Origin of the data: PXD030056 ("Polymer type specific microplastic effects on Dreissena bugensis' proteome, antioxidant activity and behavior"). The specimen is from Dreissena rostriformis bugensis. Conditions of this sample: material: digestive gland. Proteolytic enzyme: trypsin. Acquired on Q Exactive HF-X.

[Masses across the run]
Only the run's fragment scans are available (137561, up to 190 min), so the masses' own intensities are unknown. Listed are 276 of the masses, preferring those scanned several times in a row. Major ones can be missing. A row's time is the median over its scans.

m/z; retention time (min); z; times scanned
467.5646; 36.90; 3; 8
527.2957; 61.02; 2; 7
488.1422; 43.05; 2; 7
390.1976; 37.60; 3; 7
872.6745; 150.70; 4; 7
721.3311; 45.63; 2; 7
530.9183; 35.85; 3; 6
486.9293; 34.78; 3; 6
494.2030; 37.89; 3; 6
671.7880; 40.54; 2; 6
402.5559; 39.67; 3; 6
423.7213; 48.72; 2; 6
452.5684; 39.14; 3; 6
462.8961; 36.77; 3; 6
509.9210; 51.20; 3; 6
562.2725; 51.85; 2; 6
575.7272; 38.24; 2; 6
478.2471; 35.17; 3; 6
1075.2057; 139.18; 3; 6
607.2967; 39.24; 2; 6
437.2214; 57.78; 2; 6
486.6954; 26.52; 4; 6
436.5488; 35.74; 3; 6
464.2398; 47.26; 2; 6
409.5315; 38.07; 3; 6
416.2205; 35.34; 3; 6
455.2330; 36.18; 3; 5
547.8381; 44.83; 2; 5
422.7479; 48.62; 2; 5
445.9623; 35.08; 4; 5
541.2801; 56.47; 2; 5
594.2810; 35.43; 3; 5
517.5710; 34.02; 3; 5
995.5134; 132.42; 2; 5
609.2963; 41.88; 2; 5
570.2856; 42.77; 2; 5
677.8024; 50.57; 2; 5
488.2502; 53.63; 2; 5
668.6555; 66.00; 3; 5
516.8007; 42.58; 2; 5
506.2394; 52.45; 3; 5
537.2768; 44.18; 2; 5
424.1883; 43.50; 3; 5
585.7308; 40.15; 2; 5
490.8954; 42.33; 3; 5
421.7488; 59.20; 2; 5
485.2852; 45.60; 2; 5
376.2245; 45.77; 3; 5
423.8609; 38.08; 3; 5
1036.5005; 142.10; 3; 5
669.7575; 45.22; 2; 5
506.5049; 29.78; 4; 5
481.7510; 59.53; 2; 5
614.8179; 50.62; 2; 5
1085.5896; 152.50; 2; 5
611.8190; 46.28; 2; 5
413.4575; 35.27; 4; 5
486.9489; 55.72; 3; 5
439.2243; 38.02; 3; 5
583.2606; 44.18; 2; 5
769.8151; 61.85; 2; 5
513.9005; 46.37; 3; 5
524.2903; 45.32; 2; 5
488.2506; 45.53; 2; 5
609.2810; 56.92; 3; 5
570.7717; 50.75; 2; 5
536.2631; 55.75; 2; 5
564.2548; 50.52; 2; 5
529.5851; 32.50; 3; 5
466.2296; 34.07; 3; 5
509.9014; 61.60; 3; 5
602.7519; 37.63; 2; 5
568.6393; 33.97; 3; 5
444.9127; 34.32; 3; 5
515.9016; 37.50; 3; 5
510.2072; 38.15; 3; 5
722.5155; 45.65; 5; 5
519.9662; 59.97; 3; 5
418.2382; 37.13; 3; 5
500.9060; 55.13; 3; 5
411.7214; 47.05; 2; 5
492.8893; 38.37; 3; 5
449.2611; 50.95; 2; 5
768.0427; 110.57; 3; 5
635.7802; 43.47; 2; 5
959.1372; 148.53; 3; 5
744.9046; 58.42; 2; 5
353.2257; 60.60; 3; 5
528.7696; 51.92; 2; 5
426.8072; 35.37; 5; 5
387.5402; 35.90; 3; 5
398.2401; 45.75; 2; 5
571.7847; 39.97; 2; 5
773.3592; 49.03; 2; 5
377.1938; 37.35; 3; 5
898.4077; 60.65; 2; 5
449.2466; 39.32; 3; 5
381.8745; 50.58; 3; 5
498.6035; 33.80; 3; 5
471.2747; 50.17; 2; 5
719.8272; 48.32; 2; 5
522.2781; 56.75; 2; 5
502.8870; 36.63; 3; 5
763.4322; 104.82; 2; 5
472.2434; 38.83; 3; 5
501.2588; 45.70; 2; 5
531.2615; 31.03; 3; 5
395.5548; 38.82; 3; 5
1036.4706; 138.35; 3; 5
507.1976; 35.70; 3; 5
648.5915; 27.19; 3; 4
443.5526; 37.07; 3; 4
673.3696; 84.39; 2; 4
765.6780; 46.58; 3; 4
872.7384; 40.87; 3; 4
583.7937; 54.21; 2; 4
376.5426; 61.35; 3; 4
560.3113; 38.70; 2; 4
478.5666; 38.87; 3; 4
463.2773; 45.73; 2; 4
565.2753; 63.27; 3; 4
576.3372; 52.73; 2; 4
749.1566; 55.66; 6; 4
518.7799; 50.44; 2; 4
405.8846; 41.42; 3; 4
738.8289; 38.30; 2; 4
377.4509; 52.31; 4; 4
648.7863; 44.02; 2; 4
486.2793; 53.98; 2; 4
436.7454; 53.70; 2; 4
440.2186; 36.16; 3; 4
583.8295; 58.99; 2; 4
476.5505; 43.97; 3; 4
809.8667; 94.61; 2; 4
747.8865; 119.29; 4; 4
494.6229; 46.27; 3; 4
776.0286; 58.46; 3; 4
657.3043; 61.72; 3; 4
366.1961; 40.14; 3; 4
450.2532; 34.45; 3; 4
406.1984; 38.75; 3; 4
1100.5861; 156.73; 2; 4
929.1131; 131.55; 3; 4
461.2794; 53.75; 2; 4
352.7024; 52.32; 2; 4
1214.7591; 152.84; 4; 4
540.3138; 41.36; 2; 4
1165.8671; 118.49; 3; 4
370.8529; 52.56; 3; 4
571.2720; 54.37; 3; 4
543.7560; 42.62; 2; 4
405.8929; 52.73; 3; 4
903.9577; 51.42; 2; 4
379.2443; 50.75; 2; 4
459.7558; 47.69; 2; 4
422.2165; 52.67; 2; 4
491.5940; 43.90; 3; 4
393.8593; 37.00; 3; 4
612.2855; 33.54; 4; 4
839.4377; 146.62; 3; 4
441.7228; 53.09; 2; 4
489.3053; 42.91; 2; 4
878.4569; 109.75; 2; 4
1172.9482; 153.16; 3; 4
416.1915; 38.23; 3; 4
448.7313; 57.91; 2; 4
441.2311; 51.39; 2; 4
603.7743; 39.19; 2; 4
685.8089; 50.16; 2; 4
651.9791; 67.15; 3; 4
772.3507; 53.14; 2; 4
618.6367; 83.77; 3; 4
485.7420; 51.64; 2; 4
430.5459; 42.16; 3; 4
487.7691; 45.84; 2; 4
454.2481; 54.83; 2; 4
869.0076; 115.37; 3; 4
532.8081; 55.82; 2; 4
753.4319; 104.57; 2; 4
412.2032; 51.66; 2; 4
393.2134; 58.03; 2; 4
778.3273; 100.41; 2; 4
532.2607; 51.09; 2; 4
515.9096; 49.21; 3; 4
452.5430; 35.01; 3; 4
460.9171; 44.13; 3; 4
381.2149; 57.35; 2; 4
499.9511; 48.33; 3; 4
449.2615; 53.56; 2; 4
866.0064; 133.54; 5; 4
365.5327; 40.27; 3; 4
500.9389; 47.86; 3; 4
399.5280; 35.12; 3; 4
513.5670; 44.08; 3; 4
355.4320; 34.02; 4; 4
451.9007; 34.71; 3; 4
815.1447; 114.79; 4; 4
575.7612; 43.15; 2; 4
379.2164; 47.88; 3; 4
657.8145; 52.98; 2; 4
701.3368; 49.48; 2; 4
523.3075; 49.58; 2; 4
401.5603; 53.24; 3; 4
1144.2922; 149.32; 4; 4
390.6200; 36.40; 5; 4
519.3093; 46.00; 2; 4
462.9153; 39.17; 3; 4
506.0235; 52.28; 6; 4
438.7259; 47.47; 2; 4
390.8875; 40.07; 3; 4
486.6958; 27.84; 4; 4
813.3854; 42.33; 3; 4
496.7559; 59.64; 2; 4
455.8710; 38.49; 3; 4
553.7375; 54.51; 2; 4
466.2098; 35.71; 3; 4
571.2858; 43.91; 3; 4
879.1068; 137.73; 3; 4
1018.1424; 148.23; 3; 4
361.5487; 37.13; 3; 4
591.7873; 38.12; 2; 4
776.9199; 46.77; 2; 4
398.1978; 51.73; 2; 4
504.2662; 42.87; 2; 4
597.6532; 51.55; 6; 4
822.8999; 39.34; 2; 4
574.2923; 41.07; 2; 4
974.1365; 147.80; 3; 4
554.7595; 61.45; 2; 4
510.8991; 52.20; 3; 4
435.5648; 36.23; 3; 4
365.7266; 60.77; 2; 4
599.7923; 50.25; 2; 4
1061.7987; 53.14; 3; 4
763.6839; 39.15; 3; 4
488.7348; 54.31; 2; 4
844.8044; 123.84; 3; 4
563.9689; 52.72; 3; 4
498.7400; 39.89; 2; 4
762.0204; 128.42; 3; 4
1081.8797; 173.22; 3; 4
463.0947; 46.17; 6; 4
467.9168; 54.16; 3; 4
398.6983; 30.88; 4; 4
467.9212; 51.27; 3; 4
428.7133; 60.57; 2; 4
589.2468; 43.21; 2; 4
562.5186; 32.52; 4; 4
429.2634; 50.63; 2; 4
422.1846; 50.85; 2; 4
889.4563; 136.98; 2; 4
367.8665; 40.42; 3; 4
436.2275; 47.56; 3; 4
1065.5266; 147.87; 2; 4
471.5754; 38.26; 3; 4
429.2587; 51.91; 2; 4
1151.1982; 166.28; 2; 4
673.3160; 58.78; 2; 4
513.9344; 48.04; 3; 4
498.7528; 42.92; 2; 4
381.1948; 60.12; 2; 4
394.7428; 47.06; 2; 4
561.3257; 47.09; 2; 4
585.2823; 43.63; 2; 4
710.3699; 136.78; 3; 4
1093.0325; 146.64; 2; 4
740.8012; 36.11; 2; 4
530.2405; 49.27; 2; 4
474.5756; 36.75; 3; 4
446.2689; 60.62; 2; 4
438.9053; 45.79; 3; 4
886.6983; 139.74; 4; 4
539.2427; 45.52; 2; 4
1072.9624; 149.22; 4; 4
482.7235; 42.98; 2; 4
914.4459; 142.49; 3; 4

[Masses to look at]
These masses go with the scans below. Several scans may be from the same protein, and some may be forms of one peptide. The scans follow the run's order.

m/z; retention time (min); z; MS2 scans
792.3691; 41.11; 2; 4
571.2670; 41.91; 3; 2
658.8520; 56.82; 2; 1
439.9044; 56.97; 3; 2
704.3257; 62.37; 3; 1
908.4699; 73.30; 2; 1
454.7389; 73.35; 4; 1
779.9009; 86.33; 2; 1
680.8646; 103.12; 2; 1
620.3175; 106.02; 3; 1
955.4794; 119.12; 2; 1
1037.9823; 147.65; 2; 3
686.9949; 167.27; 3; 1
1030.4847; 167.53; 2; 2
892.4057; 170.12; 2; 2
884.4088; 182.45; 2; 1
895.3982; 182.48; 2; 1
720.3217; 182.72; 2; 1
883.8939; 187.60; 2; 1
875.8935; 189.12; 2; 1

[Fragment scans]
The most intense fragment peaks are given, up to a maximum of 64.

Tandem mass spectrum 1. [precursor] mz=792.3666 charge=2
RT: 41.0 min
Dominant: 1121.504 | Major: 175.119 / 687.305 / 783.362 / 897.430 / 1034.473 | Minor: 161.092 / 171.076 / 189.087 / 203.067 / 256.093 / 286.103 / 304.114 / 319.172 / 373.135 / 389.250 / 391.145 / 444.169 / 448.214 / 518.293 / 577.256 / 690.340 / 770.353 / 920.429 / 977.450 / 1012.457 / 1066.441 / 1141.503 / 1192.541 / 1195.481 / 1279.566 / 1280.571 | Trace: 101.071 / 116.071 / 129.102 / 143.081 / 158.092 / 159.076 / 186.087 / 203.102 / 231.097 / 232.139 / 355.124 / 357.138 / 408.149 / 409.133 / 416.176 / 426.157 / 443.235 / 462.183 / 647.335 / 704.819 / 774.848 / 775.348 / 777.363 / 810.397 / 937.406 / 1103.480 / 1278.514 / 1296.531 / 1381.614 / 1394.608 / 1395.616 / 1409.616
Assignments:
imm(Q) 101.07
y1-NH3 158.09
b2 159.08
y1 175.12
y3 389.25
b4 443.24
y4 518.29
y5 647.34
b6 687.31
y11-NH3++ 704.82
p-H2O++ 783.36
y6 810.40
y7 897.43
b8 937.41
y8 1012.46
b9 1066.44
y9 1141.50
b10 1195.48
b11-H2O 1278.51
y10-NH3 1280.57
b11 1296.53
a12 1381.61
b12 1409.62
Proposed peptide: ASQREDSYEETIR
Est. probability: 0.99
Protein: Tropomyosin (DPMN_114642, A0A9D4QRY0, Dreissena polymorpha)

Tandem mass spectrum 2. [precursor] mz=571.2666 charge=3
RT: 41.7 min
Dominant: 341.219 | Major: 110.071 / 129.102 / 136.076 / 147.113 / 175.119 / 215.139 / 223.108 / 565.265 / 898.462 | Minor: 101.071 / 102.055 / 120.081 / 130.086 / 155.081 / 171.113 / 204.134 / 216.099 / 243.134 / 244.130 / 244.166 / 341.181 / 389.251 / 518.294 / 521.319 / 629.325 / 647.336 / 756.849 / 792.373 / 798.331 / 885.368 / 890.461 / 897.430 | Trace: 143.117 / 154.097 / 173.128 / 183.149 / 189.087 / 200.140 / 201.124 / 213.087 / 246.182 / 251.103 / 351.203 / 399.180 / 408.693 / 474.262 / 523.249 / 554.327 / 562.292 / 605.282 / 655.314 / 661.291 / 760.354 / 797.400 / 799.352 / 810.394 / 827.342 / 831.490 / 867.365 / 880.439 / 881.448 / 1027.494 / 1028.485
Compared with scan 1, this peptide measures about 128.06 Da heavier. The peaks in common include scan 1's y1, y3, y4, y5, y6 and y7.
Assignments:
a1 101.07
imm(E) 102.06
imm(Y) 136.08
y1 175.12
y3 389.25
b7-H2O++ 399.18
y4 518.29
p-H2O+++ 565.27
y5-H2O 629.33
y5 647.34
y12++ 756.85
y13++ 792.37
b7-NH3 798.33
y6 810.39
b8-NH3 885.37
y7 897.43
Proposed peptide: QASQREDSYEETIR
Est. probability: 0.99
Protein: Tropomyosin (DPMN_114642, A0A9D4QRY0, Dreissena polymorpha)

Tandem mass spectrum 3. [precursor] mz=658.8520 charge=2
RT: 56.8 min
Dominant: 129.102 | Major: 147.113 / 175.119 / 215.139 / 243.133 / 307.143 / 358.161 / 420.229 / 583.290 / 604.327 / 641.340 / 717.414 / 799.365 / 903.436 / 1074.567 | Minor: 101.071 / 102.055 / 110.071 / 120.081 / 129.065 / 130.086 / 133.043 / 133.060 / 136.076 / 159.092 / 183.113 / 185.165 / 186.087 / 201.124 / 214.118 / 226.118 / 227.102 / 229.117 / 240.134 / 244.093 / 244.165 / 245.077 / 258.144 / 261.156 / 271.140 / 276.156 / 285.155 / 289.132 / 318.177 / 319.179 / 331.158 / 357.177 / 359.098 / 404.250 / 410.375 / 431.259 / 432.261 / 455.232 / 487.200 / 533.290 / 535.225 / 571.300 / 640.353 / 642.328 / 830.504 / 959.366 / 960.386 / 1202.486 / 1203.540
Assignments:
imm(E) 102.06
y1-H2O 129.10
y1-NH3 130.09
y1 147.11
a2 215.14
b2 243.13
y2-H2O 258.14
y2 276.16
b3 358.16
y3 404.25
b4 487.20
y4 533.29
y5 604.33
y6 717.41
y7 830.50
y9 1074.57
Proposed peptide: LEDELLAEKEK
Est. probability: 0.99
Protein: Tropomyosin (DPMN_114642, A0A9D4QRY0, Dreissena polymorpha)

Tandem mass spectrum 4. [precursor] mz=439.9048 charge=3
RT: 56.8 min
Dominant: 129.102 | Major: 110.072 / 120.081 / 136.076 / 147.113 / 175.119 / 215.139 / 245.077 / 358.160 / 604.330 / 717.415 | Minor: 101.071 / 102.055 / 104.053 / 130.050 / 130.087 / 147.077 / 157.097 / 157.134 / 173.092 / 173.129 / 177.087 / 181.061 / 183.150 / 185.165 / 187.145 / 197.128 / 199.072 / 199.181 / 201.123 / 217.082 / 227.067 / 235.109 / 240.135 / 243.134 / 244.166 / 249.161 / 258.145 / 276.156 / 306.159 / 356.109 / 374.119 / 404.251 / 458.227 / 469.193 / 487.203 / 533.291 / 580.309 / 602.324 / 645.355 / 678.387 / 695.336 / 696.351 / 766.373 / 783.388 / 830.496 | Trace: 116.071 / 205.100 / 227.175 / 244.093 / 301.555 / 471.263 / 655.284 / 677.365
Assignments:
imm(E) 102.06
y1-H2O 129.10
y1-NH3 130.09
y1 147.11
a2 215.14
b2 243.13
y2-H2O 258.15
y2 276.16
internal EDE-H2O 356.11
b3 358.16
internal EDE 374.12
y3 404.25
internal AEKE 458.23
b4-H2O 469.19
b4 487.20
y4 533.29
y5 604.33
y6 717.42
y7 830.50
Proposed peptide: LEDELLAEKEK with an M+1 precursor
Est. probability: 0.99
Protein: Tropomyosin (DPMN_114642, A0A9D4QRY0, Dreissena polymorpha)

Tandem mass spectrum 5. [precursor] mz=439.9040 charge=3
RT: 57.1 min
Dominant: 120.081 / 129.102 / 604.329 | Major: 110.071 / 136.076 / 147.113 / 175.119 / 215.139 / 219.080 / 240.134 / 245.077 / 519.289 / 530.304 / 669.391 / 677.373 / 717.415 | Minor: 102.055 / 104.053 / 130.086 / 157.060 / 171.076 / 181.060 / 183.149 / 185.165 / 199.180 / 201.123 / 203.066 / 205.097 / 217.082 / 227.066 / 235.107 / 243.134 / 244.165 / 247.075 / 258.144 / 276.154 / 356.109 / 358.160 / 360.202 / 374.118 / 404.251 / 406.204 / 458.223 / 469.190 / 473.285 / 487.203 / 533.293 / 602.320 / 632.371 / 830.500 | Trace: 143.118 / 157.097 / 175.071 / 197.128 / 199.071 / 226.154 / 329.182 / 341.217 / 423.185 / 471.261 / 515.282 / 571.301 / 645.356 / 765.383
Assignments:
imm(E) 102.06
y1-H2O 129.10
y1-NH3 130.09
y1 147.11
a2 215.14
b2 243.13
y2-H2O 258.14
y2 276.15
internal AEK 329.18
internal EDE-H2O 356.11
b3 358.16
internal EDE 374.12
y3 404.25
internal AEKE 458.22
b4-H2O 469.19
b4 487.20
y4-H2O 515.28
y4 533.29
y5 604.33
y6 717.42
y7 830.50
Proposed peptide: LEDELLAEKEK with an M+1 precursor
Est. probability: 0.99
Protein: Tropomyosin (DPMN_114642, A0A9D4QRY0, Dreissena polymorpha)

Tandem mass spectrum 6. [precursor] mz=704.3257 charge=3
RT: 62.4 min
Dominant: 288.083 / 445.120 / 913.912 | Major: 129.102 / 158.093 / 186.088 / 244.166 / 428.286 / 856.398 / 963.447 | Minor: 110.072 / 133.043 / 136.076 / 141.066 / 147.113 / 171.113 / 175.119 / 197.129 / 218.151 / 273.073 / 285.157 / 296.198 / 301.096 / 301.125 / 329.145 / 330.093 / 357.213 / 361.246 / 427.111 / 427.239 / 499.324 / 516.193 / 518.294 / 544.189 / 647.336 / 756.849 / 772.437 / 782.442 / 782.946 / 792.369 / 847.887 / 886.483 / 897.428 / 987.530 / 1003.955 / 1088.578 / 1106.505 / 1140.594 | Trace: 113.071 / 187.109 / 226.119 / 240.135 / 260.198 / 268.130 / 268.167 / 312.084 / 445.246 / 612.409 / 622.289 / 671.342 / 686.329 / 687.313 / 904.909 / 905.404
Relative to scan 2, the neutral mass is about 399.18 Da heavier. Recurring here: that scan's y1, y4, y5, y7, y12++ and y13++.
Assignments:
imm(Y) 136.08
a2 158.09
y1 175.12
b2 186.09
b3-NH3 268.13
b3 285.16
y4 518.29
y5 647.34
y12++ 756.85
y13++ 792.37
y14-NH3++ 847.89
y14++ 856.40
y7 897.43
y15-H2O++ 904.91
y15-NH3++ 905.40
y15++ 913.91
y16++ 963.45
Proposed peptide: NAVDQASQREDSYEETIR
Est. probability: 0.99
Protein: Tropomyosin (DPMN_114642, A0A9D4QRY0, Dreissena polymorpha)

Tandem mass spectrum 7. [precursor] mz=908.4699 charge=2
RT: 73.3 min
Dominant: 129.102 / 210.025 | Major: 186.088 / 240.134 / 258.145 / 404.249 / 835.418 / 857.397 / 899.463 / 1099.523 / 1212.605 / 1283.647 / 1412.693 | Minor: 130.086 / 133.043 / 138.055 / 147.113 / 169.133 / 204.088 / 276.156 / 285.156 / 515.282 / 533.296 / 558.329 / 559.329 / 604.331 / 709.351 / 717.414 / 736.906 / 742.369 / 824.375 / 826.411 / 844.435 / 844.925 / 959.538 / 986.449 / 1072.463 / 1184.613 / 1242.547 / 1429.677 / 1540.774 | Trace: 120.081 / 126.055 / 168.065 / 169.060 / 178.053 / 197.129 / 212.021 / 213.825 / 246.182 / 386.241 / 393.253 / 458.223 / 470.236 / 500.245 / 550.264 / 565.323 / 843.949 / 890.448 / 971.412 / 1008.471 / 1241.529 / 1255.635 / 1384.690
Against scan 3, this peptide measures about 499.24 Da heavier. Shared peaks include that scan's y1, y2, y3, y4, y5 and y6. Shifted by that mass: scan 3's b2 to 742.37 (b6 here), b3 to 857.40 (b7 here), b4 to 986.45 (b8 here).
Assignments:
y1-H2O 129.10
y1-NH3 130.09
y1 147.11
y2-H2O 258.15
y2 276.16
y3-H2O 386.24
y3 404.25
internal AEKE 458.22
b4 500.25
y4-H2O 515.28
y4 533.30
b9++ 550.26
y5 604.33
y6 717.41
y12++ 736.91
b6 742.37
b14-H2O++ 826.41
b14++ 835.42
y14++ 843.95
b7 857.40
p-H2O++ 899.46
y8 959.54
b8 986.45
b9 1099.52
a10 1184.61
b10 1212.61
b11 1283.65
a12 1384.69
b12 1412.69
b13 1540.77
Proposed peptide: EVDRLEDELLAEKEK
Est. probability: 0.99
Protein: Tropomyosin (DPMN_114642, A0A9D4QRY0, Dreissena polymorpha)

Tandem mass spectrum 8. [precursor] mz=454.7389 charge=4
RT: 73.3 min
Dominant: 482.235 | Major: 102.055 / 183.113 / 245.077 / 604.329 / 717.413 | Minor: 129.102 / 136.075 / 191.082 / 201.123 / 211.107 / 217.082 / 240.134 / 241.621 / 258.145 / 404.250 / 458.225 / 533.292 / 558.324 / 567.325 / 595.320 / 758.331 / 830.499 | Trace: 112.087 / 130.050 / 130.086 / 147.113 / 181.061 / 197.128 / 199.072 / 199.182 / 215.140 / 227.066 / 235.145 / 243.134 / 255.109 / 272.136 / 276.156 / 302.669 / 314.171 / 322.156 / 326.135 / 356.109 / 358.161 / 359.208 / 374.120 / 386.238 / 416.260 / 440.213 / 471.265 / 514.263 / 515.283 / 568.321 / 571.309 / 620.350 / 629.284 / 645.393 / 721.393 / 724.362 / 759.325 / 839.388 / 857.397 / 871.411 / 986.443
Same neutral mass as scan 7, in a different charge state and at about the same time. Recurring here: scan 7's b7, b8, y1, y2, y3, y4, y5 and y6.
Assignments:
a1 102.06
imm(R-NH3) 112.09
y1-H2O 129.10
y1-NH3 130.09
y1 147.11
a2 201.12
b2-H2O 211.11
internal LE-CO 215.14
internal ED-CO 217.08
internal ED-H2O 227.07
b4-H2O++ 241.62
internal LE 243.13
internal ED 245.08
y2-H2O 258.15
internal DR 272.14
y2 276.16
y5++ 302.67
internal LAE 314.17
b3-H2O 326.14
internal EDE-H2O 356.11
internal LED 358.16
y6++ 359.21
internal EDE 374.12
y3-H2O 386.24
y3 404.25
internal AEKE 458.23
y8-H2O++ 471.27
b4-H2O 482.24
b13+++ 514.26
y4-H2O 515.28
y4 533.29
b5-H2O 595.32
y5 604.33
y6 717.41
b6-H2O 724.36
y7 830.50
b7-H2O 839.39
b7 857.40
b8 986.44
Proposed peptide: EVDRLEDELLAEKEK
Est. probability: 0.99
Protein: Tropomyosin (DPMN_114642, A0A9D4QRY0, Dreissena polymorpha)

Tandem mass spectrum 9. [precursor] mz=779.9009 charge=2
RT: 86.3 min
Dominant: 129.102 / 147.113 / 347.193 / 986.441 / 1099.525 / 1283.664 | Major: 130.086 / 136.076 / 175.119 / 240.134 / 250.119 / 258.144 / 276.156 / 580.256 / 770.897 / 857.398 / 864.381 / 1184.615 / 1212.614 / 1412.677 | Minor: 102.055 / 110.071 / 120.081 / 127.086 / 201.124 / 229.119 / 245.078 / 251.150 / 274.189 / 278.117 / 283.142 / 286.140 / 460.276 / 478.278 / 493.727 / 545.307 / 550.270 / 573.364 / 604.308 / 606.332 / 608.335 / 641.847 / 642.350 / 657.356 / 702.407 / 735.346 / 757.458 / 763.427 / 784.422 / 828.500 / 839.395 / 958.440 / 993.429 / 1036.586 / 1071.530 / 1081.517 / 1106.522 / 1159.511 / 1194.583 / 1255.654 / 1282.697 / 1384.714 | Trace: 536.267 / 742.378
Against scan 7, this peptide measures about 257.14 Da lighter. The peaks in common include that scan's b8, b9, b9++, b10, b11, b12, y1 and y2. Shifted by that mass, divided by the ion's charge: that scan's y5 to 347.19 (y3 here), y6 to 460.28 (y4 here), y8 to 702.41 (y6 here), y12++ to 608.34 (y10++ here).
Assignments:
a1 102.06
y1-H2O 129.10
y1-NH3 130.09
y1 147.11
a2 201.12
b2 229.12
internal ED 245.08
y2-H2O 258.14
y2 276.16
y3 347.19
y4 460.28
b8++ 493.73
b9++ 550.27
y5 573.36
y10++ 608.34
y6 702.41
b6 742.38
p-H2O++ 770.90
b7-H2O 839.40
b7 857.40
b8 986.44
a9 1071.53
b9-H2O 1081.52
b9 1099.53
a10 1184.62
b10-H2O 1194.58
b10 1212.61
a11 1255.65
b11 1283.66
b12 1412.68
Proposed peptide: EVDRLEDELLAEK
Est. probability: 0.99
Protein: Tropomyosin (DPMN_114642, A0A9D4QRY0, Dreissena polymorpha)
Apparently also in the isolation window: KLEADISAMSADLEEMSNEVR, 3+, precursor 780.04. Ions: y1 175.12, y2 274.19, y5 604.31, y6 735.35, y8 993.43, y9 1106.52

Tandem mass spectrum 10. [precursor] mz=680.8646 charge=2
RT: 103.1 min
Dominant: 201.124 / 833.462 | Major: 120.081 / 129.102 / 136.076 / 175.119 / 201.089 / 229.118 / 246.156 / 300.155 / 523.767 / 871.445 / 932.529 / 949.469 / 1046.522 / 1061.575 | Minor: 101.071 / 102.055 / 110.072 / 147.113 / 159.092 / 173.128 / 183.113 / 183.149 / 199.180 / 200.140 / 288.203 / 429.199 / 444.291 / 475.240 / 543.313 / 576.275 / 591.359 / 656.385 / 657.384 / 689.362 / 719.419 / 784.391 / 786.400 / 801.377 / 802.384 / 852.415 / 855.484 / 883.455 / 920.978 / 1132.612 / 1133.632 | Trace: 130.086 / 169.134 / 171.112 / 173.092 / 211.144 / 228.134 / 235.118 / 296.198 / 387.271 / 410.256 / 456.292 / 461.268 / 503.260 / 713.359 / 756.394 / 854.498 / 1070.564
Assignments:
imm(Q) 101.07
imm(E) 102.06
imm(F) 120.08
y1 175.12
a2 201.12
b2 229.12
y2 288.20
b3 300.16
y3 387.27
b4 429.20
y4 444.29
y5 591.36
y6 719.42
y7 833.46
y8 932.53
y9 1061.58
y10 1132.61
Proposed peptide: DIAEVNQFGVIR
Est. probability: 0.99
Protein: Uncharacterized protein (DPMN_024298, A0A9D4LR55, Dreissena polymorpha)

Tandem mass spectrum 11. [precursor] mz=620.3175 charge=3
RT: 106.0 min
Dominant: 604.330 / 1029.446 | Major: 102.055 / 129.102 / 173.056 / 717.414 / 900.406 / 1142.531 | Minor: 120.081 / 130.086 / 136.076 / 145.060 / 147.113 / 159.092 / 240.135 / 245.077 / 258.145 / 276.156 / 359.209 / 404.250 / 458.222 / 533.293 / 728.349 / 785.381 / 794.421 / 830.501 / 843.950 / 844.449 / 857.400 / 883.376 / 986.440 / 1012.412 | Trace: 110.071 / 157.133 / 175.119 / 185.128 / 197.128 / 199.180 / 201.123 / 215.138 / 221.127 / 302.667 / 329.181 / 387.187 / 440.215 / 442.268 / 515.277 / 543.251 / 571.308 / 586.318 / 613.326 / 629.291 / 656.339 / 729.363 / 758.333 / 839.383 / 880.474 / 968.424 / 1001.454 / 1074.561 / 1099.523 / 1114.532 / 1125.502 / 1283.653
Against scan 8, this peptide measures about 43.00 Da heavier. Shared peaks include scan 8's y2, y3, y4, y5, y5++, y6, y6++ and y7. Moved by the same mass: scan 8's b7 to 900.41, b8 to 1029.45.
Assignments:
imm(E) 102.06
y1-H2O 129.10
y1-NH3 130.09
a1 145.06
y1 147.11
internal LA-CO 157.13
b1 173.06
internal LA 185.13
internal ED 245.08
y2-H2O 258.15
y2 276.16
y5++ 302.67
internal AEK 329.18
y6++ 359.21
internal EKE 387.19
y3 404.25
internal LAEK 442.27
internal AEKE 458.22
y4-H2O 515.28
y4 533.29
b4 543.25
y5-H2O 586.32
y5 604.33
b5 656.34
y6 717.41
b12++ 728.35
b6 785.38
y13++ 794.42
y7 830.50
y14++ 843.95
y14++ isotope 844.45
b7-NH3 883.38
b7 900.41
a8 1001.45
b8-NH3 1012.41
b8 1029.45
y9 1074.56
a9 1114.53
b9-NH3 1125.50
b9 1142.53
Proposed peptide: [Carbamyl]-EVDRLEDELLAEKEK
Est. probability: 0.90
Protein: Tropomyosin (DPMN_114642, A0A9D4QRY0, Dreissena polymorpha)

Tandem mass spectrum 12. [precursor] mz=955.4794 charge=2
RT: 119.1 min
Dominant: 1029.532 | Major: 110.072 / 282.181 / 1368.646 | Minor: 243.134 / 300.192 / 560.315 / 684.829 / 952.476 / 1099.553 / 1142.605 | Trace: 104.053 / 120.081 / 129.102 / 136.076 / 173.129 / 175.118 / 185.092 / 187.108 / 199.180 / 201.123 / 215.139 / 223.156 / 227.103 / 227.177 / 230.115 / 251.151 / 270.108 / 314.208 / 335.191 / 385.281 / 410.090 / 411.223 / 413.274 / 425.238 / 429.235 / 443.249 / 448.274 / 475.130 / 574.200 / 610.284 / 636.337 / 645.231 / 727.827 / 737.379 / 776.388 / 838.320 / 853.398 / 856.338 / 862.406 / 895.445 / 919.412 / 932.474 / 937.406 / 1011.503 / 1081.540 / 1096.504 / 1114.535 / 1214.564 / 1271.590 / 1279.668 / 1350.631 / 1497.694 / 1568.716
Assignments:
imm(M) 104.05
imm(F) 120.08
y1-H2O 129.10
b2 187.11
internal PGD 270.11
b3-H2O 282.18
b3 300.19
internal SII 314.21
y3 335.19
a4 385.28
b4 413.27
internal SIIE 443.25
y4 448.27
y6 636.34
y14++ 684.83
y7 737.38
y9 895.45
y10 952.48
y11-H2O 1081.54
y11 1099.55
y12 1214.56
y13 1271.59
y14-H2O 1350.63
y14 1368.65
y15 1497.69
Proposed peptide: VSIIEPGDFGGTTGMLSTK
Est. probability: 0.99
Protein: Uncharacterized protein (DPMN_024298, A0A9D4LR55, Dreissena polymorpha)

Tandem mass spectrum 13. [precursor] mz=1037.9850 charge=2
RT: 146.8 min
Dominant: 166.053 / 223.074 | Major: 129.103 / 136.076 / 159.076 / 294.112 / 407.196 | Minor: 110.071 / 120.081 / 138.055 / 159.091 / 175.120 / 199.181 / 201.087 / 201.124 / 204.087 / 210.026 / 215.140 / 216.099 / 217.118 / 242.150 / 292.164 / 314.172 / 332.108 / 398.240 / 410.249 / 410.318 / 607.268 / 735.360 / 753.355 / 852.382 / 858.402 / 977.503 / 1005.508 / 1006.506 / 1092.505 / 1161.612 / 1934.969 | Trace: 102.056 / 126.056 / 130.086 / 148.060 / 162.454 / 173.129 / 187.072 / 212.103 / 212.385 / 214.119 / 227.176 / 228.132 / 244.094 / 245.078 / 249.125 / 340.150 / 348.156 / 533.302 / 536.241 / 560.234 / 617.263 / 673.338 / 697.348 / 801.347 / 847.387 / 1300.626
Assignments:
imm(E) 102.06
imm(F) 120.08
imm(Y) 136.08
y2-CH4SO 159.08
y1 166.05
internal IS-CO 173.13
internal AE 201.09
internal IS 201.12
internal DQ-CO 216.10
y2 223.07
internal QI 242.15
internal DQ 244.09
internal DE 245.08
internal TF 249.13
b2 292.16
y3 294.11
internal AEL 314.17
internal SDE 332.11
internal FAE 348.16
y4 407.20
b4 533.30
y5 536.24
y6 607.27
b6 735.36
b7-NH3 847.39
b8 977.50
b9 1092.51
Proposed peptide: YKQISDELDQTFAELAGM[Oxidation]
Est. probability: 0.99
Protein: Tropomyosin (DPMN_114642, A0A9D4QRY0, Dreissena polymorpha)

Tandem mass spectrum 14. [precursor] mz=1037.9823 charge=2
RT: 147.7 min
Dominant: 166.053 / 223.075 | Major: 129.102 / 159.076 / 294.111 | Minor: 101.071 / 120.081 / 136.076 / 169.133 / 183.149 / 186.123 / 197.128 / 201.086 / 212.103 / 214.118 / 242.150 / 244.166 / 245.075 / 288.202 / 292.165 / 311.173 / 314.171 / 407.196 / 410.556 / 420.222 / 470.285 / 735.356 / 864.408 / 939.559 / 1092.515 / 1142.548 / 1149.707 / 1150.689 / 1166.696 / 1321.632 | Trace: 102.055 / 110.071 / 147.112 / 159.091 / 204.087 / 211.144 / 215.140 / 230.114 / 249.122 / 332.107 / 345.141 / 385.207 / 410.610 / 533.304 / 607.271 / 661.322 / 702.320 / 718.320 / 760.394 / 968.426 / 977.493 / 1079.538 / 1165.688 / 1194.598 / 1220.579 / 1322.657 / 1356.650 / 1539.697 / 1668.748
The same precursor as scan 13. Recurring here: scan 13's b6, b8, b9, y1, y2, y3, y4 and y6.
Assignments:
imm(Q) 101.07
imm(E) 102.06
imm(F) 120.08
imm(Y) 136.08
y2-CH4SO 159.08
y1 166.05
internal AE 201.09
y2 223.08
y3-CH4SO 230.11
internal QI 242.15
internal DE 245.08
internal TF 249.12
b2 292.17
y3 294.11
internal AEL 314.17
internal SDE 332.11
internal DQT 345.14
internal AELA 385.21
y4 407.20
b3 420.22
b4 533.30
y6 607.27
b11++ 661.32
b6 735.36
b7 864.41
b8 977.49
b9 1092.52
b10 1220.58
b11 1321.63
b14 1668.75
Proposed peptide: YKQISDELDQTFAELAGM[Oxidation]
Est. probability: 0.99
Protein: Tropomyosin (DPMN_114642, A0A9D4QRY0, Dreissena polymorpha)

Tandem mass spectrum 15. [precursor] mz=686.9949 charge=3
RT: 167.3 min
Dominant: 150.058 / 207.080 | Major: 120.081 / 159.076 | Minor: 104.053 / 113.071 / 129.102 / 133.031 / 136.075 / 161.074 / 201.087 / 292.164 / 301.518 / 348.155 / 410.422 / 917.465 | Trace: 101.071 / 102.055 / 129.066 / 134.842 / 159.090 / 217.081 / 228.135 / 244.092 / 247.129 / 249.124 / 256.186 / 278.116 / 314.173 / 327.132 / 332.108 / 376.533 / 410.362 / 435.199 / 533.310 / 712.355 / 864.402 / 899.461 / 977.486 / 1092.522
Against scan 14, the neutral mass is about 15.99 Da lighter. Shared peaks include scan 14's b2, b4, b7, b8 and b9. Moved by the same mass: scan 14's y3 to 278.12.
Assignments:
imm(Q) 101.07
imm(E) 102.06
imm(M) 104.05
imm(F) 120.08
internal AG 129.07
imm(Y) 136.08
y1 150.06
internal AE 201.09
y2 207.08
internal DQ 244.09
internal TF 249.12
y3 278.12
b2 292.16
internal AEL 314.17
internal SDE 332.11
internal FAE 348.16
b4 533.31
b7 864.40
b8 977.49
b9 1092.52
Proposed peptide: YKQISDELDQTFAELAGM
Est. probability: 0.90
Protein: Tropomyosin (DPMN_114642, A0A9D4QRY0, Dreissena polymorpha)

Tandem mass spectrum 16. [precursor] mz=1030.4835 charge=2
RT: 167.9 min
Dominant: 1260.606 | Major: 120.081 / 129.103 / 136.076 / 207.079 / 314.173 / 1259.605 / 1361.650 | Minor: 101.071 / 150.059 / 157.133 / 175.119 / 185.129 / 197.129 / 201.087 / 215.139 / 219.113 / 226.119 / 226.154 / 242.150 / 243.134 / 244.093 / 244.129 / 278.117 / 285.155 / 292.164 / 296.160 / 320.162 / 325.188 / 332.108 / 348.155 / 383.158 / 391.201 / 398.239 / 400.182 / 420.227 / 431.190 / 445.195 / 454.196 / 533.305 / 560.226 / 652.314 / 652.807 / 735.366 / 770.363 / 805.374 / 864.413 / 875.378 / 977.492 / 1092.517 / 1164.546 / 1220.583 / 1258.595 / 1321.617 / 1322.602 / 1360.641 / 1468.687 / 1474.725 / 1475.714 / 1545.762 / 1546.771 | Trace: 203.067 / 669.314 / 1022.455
Assignments:
imm(Q) 101.07
imm(F) 120.08
imm(Y) 136.08
y1 150.06
y2 207.08
internal LAG 242.15
y3 278.12
b2 292.16
internal AEL-H2O 296.16
internal AEL 314.17
internal TFA 320.16
internal SDE 332.11
internal FAE 348.16
y4 391.20
b3 420.23
internal ISDE 445.20
b4 533.31
b11-H2O++ 652.31
b11-NH3++ 652.81
b6 735.37
b13++ 770.36
b7 864.41
b8 977.49
b9 1092.52
b10 1220.58
b11 1321.62
b12 1468.69
Proposed peptide: YKQISDELDQTFAELAGM with an M+1 precursor
Est. probability: 0.99
Protein: Tropomyosin (DPMN_114642, A0A9D4QRY0, Dreissena polymorpha)

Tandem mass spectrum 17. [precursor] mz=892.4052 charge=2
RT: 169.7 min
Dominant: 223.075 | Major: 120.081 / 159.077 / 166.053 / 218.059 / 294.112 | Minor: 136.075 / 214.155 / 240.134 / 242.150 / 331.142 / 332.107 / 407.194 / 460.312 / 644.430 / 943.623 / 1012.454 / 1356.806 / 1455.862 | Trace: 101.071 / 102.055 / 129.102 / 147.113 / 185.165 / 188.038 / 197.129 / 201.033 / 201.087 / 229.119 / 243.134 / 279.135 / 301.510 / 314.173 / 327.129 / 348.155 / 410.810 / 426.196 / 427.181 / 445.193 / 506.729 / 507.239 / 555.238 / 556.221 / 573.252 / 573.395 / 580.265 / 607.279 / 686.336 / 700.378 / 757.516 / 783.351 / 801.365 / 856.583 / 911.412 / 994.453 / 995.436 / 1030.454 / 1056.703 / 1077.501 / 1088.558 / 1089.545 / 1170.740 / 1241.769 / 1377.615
Against scan 14, this peptide measures about 291.15 Da lighter. The peaks in common include that scan's y1, y2, y3, y4 and y6. Moved by the same mass: scan 14's b4 to 242.15 (b2 here), b7 to 573.25 (b5 here), b8 to 686.34 (b6 here), b9 to 801.37 (b7 here), b14 to 1377.62 (b12 here).
Assignments:
a1 101.07
imm(E) 102.06
imm(F) 120.08
y2-CH4SO 159.08
y1 166.05
internal AE 201.09
a2 214.16
y2 223.08
internal LD 229.12
b2 242.15
internal EL 243.13
y3 294.11
internal AEL 314.17
internal SDE 332.11
internal FAE 348.16
y4 407.19
b4-H2O 426.20
b4-NH3 427.18
internal ISDE 445.19
b5-H2O 555.24
b5-NH3 556.22
b5 573.25
y6 607.28
b6 686.34
b7-H2O 783.35
b7 801.37
b8-H2O 911.41
b9-H2O 1012.45
b12 1377.62
Proposed peptide: QISDELDQTFAELAGM[Oxidation]
Est. probability: 0.99
Protein: Tropomyosin (DPMN_114642, A0A9D4QRY0, Dreissena polymorpha)

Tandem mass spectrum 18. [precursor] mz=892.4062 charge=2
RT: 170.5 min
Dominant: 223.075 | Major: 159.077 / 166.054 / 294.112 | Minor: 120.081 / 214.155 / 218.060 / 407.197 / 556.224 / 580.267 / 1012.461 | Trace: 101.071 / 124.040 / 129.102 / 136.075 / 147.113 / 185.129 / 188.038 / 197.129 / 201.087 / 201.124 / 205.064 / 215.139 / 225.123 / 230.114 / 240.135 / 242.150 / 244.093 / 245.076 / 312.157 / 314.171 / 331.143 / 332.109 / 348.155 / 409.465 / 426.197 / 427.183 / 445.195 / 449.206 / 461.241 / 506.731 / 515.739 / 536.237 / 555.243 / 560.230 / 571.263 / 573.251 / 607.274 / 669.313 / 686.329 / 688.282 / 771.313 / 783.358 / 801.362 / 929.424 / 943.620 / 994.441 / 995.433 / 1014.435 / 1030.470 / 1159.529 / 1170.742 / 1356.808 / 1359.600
Same precursor as scan 17. Recurring here: scan 17's b5, b6, b7, y1, y2, y3, y4 and y6.
Assignments:
a1 101.07
imm(F) 120.08
y2-CH4SO 159.08
y1 166.05
internal LA 185.13
internal AE 201.09
internal IS 201.12
y2-H2O 205.06
a2 214.16
y2 223.08
b2-NH3 225.12
y3-CH4SO 230.11
b2 242.15
internal DQ 244.09
internal DE 245.08
y3 294.11
b3-NH3 312.16
internal AEL 314.17
internal SDE 332.11
internal FAE 348.16
y4 407.20
b4-H2O 426.20
b4-NH3 427.18
internal ISDE 445.20
internal TFAE 449.21
internal FAEL 461.24
y5 536.24
b5-H2O 555.24
b5-NH3 556.22
b5 573.25
y6 607.27
b6-NH3 669.31
b6 686.33
b7-H2O 783.36
b7 801.36
b8 929.42
b9-H2O 1012.46
b9 1030.47
b10-H2O 1159.53
b12-H2O 1359.60
Proposed peptide: QISDELDQTFAELAGM[Oxidation]
Est. probability: 0.99
Protein: Tropomyosin (DPMN_114642, A0A9D4QRY0, Dreissena polymorpha)

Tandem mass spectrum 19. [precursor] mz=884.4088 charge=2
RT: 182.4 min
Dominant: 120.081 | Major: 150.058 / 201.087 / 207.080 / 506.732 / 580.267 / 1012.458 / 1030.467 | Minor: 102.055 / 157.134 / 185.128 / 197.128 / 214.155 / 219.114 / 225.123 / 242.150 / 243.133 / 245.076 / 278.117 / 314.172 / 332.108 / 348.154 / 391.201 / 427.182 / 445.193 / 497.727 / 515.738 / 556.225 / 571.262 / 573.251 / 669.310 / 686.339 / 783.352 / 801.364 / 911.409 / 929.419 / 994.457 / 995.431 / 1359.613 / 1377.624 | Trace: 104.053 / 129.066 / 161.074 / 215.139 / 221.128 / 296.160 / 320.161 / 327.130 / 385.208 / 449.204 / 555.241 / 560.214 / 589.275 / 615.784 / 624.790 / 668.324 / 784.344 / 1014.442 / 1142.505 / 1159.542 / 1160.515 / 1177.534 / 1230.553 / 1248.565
Against scan 17, the neutral mass is about 15.99 Da lighter. Shared peaks include scan 17's b2, b5, b6, b7 and b12. Moved by the same mass: that scan's y1 to 150.06, y2 to 207.08, y3 to 278.12, y4 to 391.20.
Assignments:
imm(E) 102.06
imm(M) 104.05
imm(F) 120.08
internal AG 129.07
y1 150.06
internal LA-CO 157.13
internal LA 185.13
internal AE 201.09
y2 207.08
a2 214.16
internal EL-CO 215.14
internal FA 219.11
b2-NH3 225.12
b2 242.15
internal EL 243.13
internal DE 245.08
y3 278.12
internal AEL-H2O 296.16
internal AEL 314.17
internal TFA 320.16
internal SDE 332.11
internal FAE 348.15
internal AELA 385.21
y4 391.20
b4-NH3 427.18
internal ISDE 445.19
internal TFAE 449.20
b5-H2O 555.24
b5-NH3 556.23
b5 573.25
b6-H2O 668.32
b6-NH3 669.31
b6 686.34
b7-H2O 783.35
b7 801.36
b8-H2O 911.41
b8 929.42
b9-H2O 1012.46
b9 1030.47
b10-NH3 1160.52
b10 1177.53
b11 1248.57
b12-H2O 1359.61
b12 1377.62
Proposed peptide: QISDELDQTFAELAGM
Est. probability: 0.99
Protein: Tropomyosin (DPMN_114642, A0A9D4QRY0, Dreissena polymorpha)

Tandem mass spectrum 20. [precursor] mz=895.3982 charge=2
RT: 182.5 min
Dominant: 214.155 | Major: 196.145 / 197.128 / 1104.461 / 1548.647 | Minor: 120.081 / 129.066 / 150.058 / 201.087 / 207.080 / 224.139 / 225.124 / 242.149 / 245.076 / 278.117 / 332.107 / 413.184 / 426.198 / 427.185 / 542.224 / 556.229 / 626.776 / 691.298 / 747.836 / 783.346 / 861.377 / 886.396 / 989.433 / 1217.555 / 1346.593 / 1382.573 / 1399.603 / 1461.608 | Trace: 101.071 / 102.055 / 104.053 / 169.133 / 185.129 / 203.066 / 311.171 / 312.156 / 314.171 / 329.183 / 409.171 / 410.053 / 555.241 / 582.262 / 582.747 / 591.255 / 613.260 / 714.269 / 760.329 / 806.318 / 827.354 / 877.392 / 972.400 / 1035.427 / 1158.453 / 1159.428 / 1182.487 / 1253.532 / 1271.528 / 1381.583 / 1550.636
Against scan 19, the neutral mass is about 21.98 Da heavier. Shared peaks include scan 19's b2, y1, y2 and y3. Shifted by that mass: scan 19's b12 to 1399.60.
Assignments:
a1 101.07
imm(E) 102.06
imm(M) 104.05
imm(F) 120.08
internal AG 129.07
y1 150.06
internal LA 185.13
internal SD 203.07
y2 207.08
a2 214.16
b2-H2O 224.14
b2-NH3 225.12
b2 242.15
internal DE 245.08
y3 278.12
b3-H2O 311.17
b3-NH3 312.16
b3 329.18
internal SDE 332.11
b4-H2O 426.20
b4-NH3 427.19
y5 542.22
b5-H2O 555.24
b5-NH3 556.23
y6 613.26
y7 760.33
b7-H2O 783.35
y8 861.38
p-H2O++ 886.40
y9-NH3 972.40
y9 989.43
y10 1104.46
y11 1217.56
y12 1346.59
b12-H2O 1381.58
b12-NH3 1382.57
b12 1399.60
y13 1461.61
y14 1548.65
Proposed peptide: QISDELDQTFAELAGM + a sodium ion in place of a proton (+21.982 Da) (site open)
Est. probability: 0.90
Protein: Tropomyosin (DPMN_114642, A0A9D4QRY0, Dreissena polymorpha)

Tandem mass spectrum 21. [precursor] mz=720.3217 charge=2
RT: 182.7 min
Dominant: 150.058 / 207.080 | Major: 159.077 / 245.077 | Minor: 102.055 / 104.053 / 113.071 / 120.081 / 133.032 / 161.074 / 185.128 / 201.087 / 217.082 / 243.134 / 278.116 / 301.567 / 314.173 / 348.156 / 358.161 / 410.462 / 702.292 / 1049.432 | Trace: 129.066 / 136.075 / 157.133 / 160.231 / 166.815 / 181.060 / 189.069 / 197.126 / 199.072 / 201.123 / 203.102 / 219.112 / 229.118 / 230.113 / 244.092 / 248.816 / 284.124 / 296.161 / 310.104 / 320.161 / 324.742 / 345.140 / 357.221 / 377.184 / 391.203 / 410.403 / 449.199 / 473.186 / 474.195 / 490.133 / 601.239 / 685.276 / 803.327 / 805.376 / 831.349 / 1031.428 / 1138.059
Against scan 19, the neutral mass is about 328.17 Da lighter. Shared peaks include scan 19's y1, y2, y3 and y4. Moved by the same mass: that scan's b5 to 245.08 (b2 here), b6 to 358.16 (b3 here), b7 to 473.19 (b4 here), b8 to 601.24 (b5 here), b9 to 702.29 (b6 here).
Assignments:
imm(E) 102.06
imm(M) 104.05
imm(F) 120.08
internal AG 129.07
y1 150.06
internal LA-CO 157.13
internal LA 185.13
y2-H2O 189.07
internal AE 201.09
internal LD-CO 201.12
y2 207.08
a2 217.08
internal FA 219.11
internal LD 229.12
internal QT 230.11
internal EL 243.13
internal DQ 244.09
b2 245.08
y3 278.12
internal AEL-H2O 296.16
internal AEL 314.17
internal TFA 320.16
internal DQT 345.14
internal FAE 348.16
b3 358.16
internal QTF 377.18
y4 391.20
internal TFAE 449.20
b4 473.19
b5 601.24
b6-NH3 685.28
b6 702.29
b7-H2O 831.35
b9-H2O 1031.43
b9 1049.43
Proposed peptide: DELDQTFAELAGM
Est. probability: 0.99
Protein: Tropomyosin (DPMN_114642, A0A9D4QRY0, Dreissena polymorpha)

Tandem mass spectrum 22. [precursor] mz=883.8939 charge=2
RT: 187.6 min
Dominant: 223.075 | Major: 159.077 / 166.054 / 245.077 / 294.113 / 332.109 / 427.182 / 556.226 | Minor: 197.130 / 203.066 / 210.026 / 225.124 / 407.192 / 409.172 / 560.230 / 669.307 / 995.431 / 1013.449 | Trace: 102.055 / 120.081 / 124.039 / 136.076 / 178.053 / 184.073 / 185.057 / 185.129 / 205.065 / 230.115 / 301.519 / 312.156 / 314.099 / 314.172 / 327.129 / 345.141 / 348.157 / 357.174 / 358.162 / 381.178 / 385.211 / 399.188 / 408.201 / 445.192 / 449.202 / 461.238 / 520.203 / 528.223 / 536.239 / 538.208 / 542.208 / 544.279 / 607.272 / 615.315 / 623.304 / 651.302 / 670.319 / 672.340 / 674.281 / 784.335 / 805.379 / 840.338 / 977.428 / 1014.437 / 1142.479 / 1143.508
Against scan 17, the neutral mass is about 17.02 Da lighter. The peaks in common include that scan's y1, y2, y3, y4 and y6. Shifted by that mass: that scan's b2 to 225.12, b5 to 556.23, b6 to 669.31, b7 to 784.34.
Assignments:
imm(E) 102.06
imm(F) 120.08
y2-CH4SO 159.08
y1 166.05
internal SD-H2O 185.06
internal LA 185.13
a2 197.13
internal SD 203.07
y2-H2O 205.07
y2 223.08
b2 225.12
y3-CH4SO 230.12
internal DE 245.08
y3 294.11
b3 312.16
internal SDE-H2O 314.10
internal AEL 314.17
internal DQT-H2O 327.13
internal SDE 332.11
internal DQT 345.14
internal FAE 348.16
internal DEL 358.16
internal AELA 385.21
a4 399.19
y4 407.19
b4-H2O 409.17
b4 427.18
internal ISDE 445.19
internal TFAE 449.20
internal FAEL 461.24
y5 536.24
b5-H2O 538.21
b5 556.23
y6 607.27
b6-H2O 651.30
b6 669.31
b7 784.34
b9-H2O 995.43
b9 1013.45
Proposed peptide: [Gln->pyro-Glu]-QISDELDQTFAELAGM[Oxidation]
Est. probability: 0.99
Protein: Tropomyosin (DPMN_114642, A0A9D4QRY0, Dreissena polymorpha)

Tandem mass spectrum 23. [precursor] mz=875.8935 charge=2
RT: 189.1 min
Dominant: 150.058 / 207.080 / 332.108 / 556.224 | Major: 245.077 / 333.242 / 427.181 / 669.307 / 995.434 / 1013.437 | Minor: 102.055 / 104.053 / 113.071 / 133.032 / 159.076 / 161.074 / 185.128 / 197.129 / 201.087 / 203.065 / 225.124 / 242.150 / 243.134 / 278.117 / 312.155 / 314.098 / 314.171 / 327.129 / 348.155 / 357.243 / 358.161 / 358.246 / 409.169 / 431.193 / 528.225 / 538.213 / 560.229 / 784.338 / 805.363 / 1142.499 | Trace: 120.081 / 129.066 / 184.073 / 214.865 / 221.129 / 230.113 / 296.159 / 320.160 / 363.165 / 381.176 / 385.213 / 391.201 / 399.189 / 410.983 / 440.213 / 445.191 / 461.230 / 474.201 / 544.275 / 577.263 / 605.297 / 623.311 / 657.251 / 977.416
Relative to scan 22, this peptide measures about 16.00 Da lighter. Recurring here: that scan's b2, b3, b4, b5, b6, b7 and b9. Shifted by that mass: scan 22's y1 to 150.06, y2 to 207.08, y3 to 278.12, y4 to 391.20.
Assignments:
imm(E) 102.06
imm(M) 104.05
imm(F) 120.08
internal AG 129.07
y1 150.06
internal LA 185.13
a2 197.13
internal AE 201.09
internal SD 203.07
y2 207.08
b2 225.12
internal QT 230.11
internal LAG 242.15
internal EL 243.13
internal DE 245.08
y3 278.12
internal AEL-H2O 296.16
b3 312.16
internal SDE-H2O 314.10
internal AEL 314.17
internal TFA 320.16
internal SDE 332.11
internal FAE 348.16
internal DEL 358.16
y4 391.20
a4 399.19
b4-H2O 409.17
b4 427.18
internal ISDE 445.19
b5-H2O 538.21
b5 556.22
b6 669.31
b7 784.34
b9-H2O 995.43
b9 1013.44
b10-H2O 1142.50
Proposed peptide: [Gln->pyro-Glu]-QISDELDQTFAELAGM
Est. probability: 0.99
Protein: Tropomyosin (DPMN_114642, A0A9D4QRY0, Dreissena polymorpha)

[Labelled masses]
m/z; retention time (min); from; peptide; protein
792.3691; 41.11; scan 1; ASQREDSYEETIR; Tropomyosin (A0A9D4QRY0)
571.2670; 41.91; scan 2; QASQREDSYEETIR; Tropomyosin (A0A9D4QRY0)
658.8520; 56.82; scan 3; LEDELLAEKEK; Tropomyosin (A0A9D4QRY0)
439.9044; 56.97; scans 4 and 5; LEDELLAEKEK with an M+1 precursor; Tropomyosin (A0A9D4QRY0)
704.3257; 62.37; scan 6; NAVDQASQREDSYEETIR; Tropomyosin (A0A9D4QRY0)
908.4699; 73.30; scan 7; EVDRLEDELLAEKEK; Tropomyosin (A0A9D4QRY0)
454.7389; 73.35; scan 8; EVDRLEDELLAEKEK; Tropomyosin (A0A9D4QRY0)
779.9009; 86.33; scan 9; EVDRLEDELLAEK; Tropomyosin (A0A9D4QRY0)
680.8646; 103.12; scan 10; DIAEVNQFGVIR; Uncharacterized protein (A0A9D4LR55)
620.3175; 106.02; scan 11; [Carbamyl]-EVDRLEDELLAEKEK; Tropomyosin (A0A9D4QRY0)
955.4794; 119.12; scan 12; VSIIEPGDFGGTTGMLSTK; Uncharacterized protein (A0A9D4LR55)
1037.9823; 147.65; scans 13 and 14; YKQISDELDQTFAELAGM[Oxidation]; Tropomyosin (A0A9D4QRY0)
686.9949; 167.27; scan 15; YKQISDELDQTFAELAGM; Tropomyosin (A0A9D4QRY0)
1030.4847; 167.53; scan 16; YKQISDELDQTFAELAGM with an M+1 precursor; Tropomyosin (A0A9D4QRY0)
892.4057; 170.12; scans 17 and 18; QISDELDQTFAELAGM[Oxidation]; Tropomyosin (A0A9D4QRY0)
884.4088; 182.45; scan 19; QISDELDQTFAELAGM; Tropomyosin (A0A9D4QRY0)
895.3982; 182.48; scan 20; QISDELDQTFAELAGM plus a sodium ion in place of a proton (+21.982 Da), site not determined; Tropomyosin (A0A9D4QRY0)
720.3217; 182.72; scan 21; DELDQTFAELAGM; Tropomyosin (A0A9D4QRY0)
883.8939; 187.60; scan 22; [Gln->pyro-Glu]-QISDELDQTFAELAGM[Oxidation]; Tropomyosin (A0A9D4QRY0)
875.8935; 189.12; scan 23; [Gln->pyro-Glu]-QISDELDQTFAELAGM; Tropomyosin (A0A9D4QRY0)

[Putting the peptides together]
- Scans 1, 2, 3, 4, 5, 6, 7, 8, 9, 11, 13, 14, 15, 16, 17, 18, 19, 20, 21, 22 and 23: 9 peptides of Tropomyosin (DPMN_114642, A0A9D4QRY0, Dreissena polymorpha). These scans cover residues 209-226 and 252-284 of its 284 residues.
- Scans 10 and 12: 2 peptides of Uncharacterized protein (DPMN_024298, A0A9D4LR55, Dreissena polymorpha). These scans cover residues 183-194 and 253-271 of its 384 residues.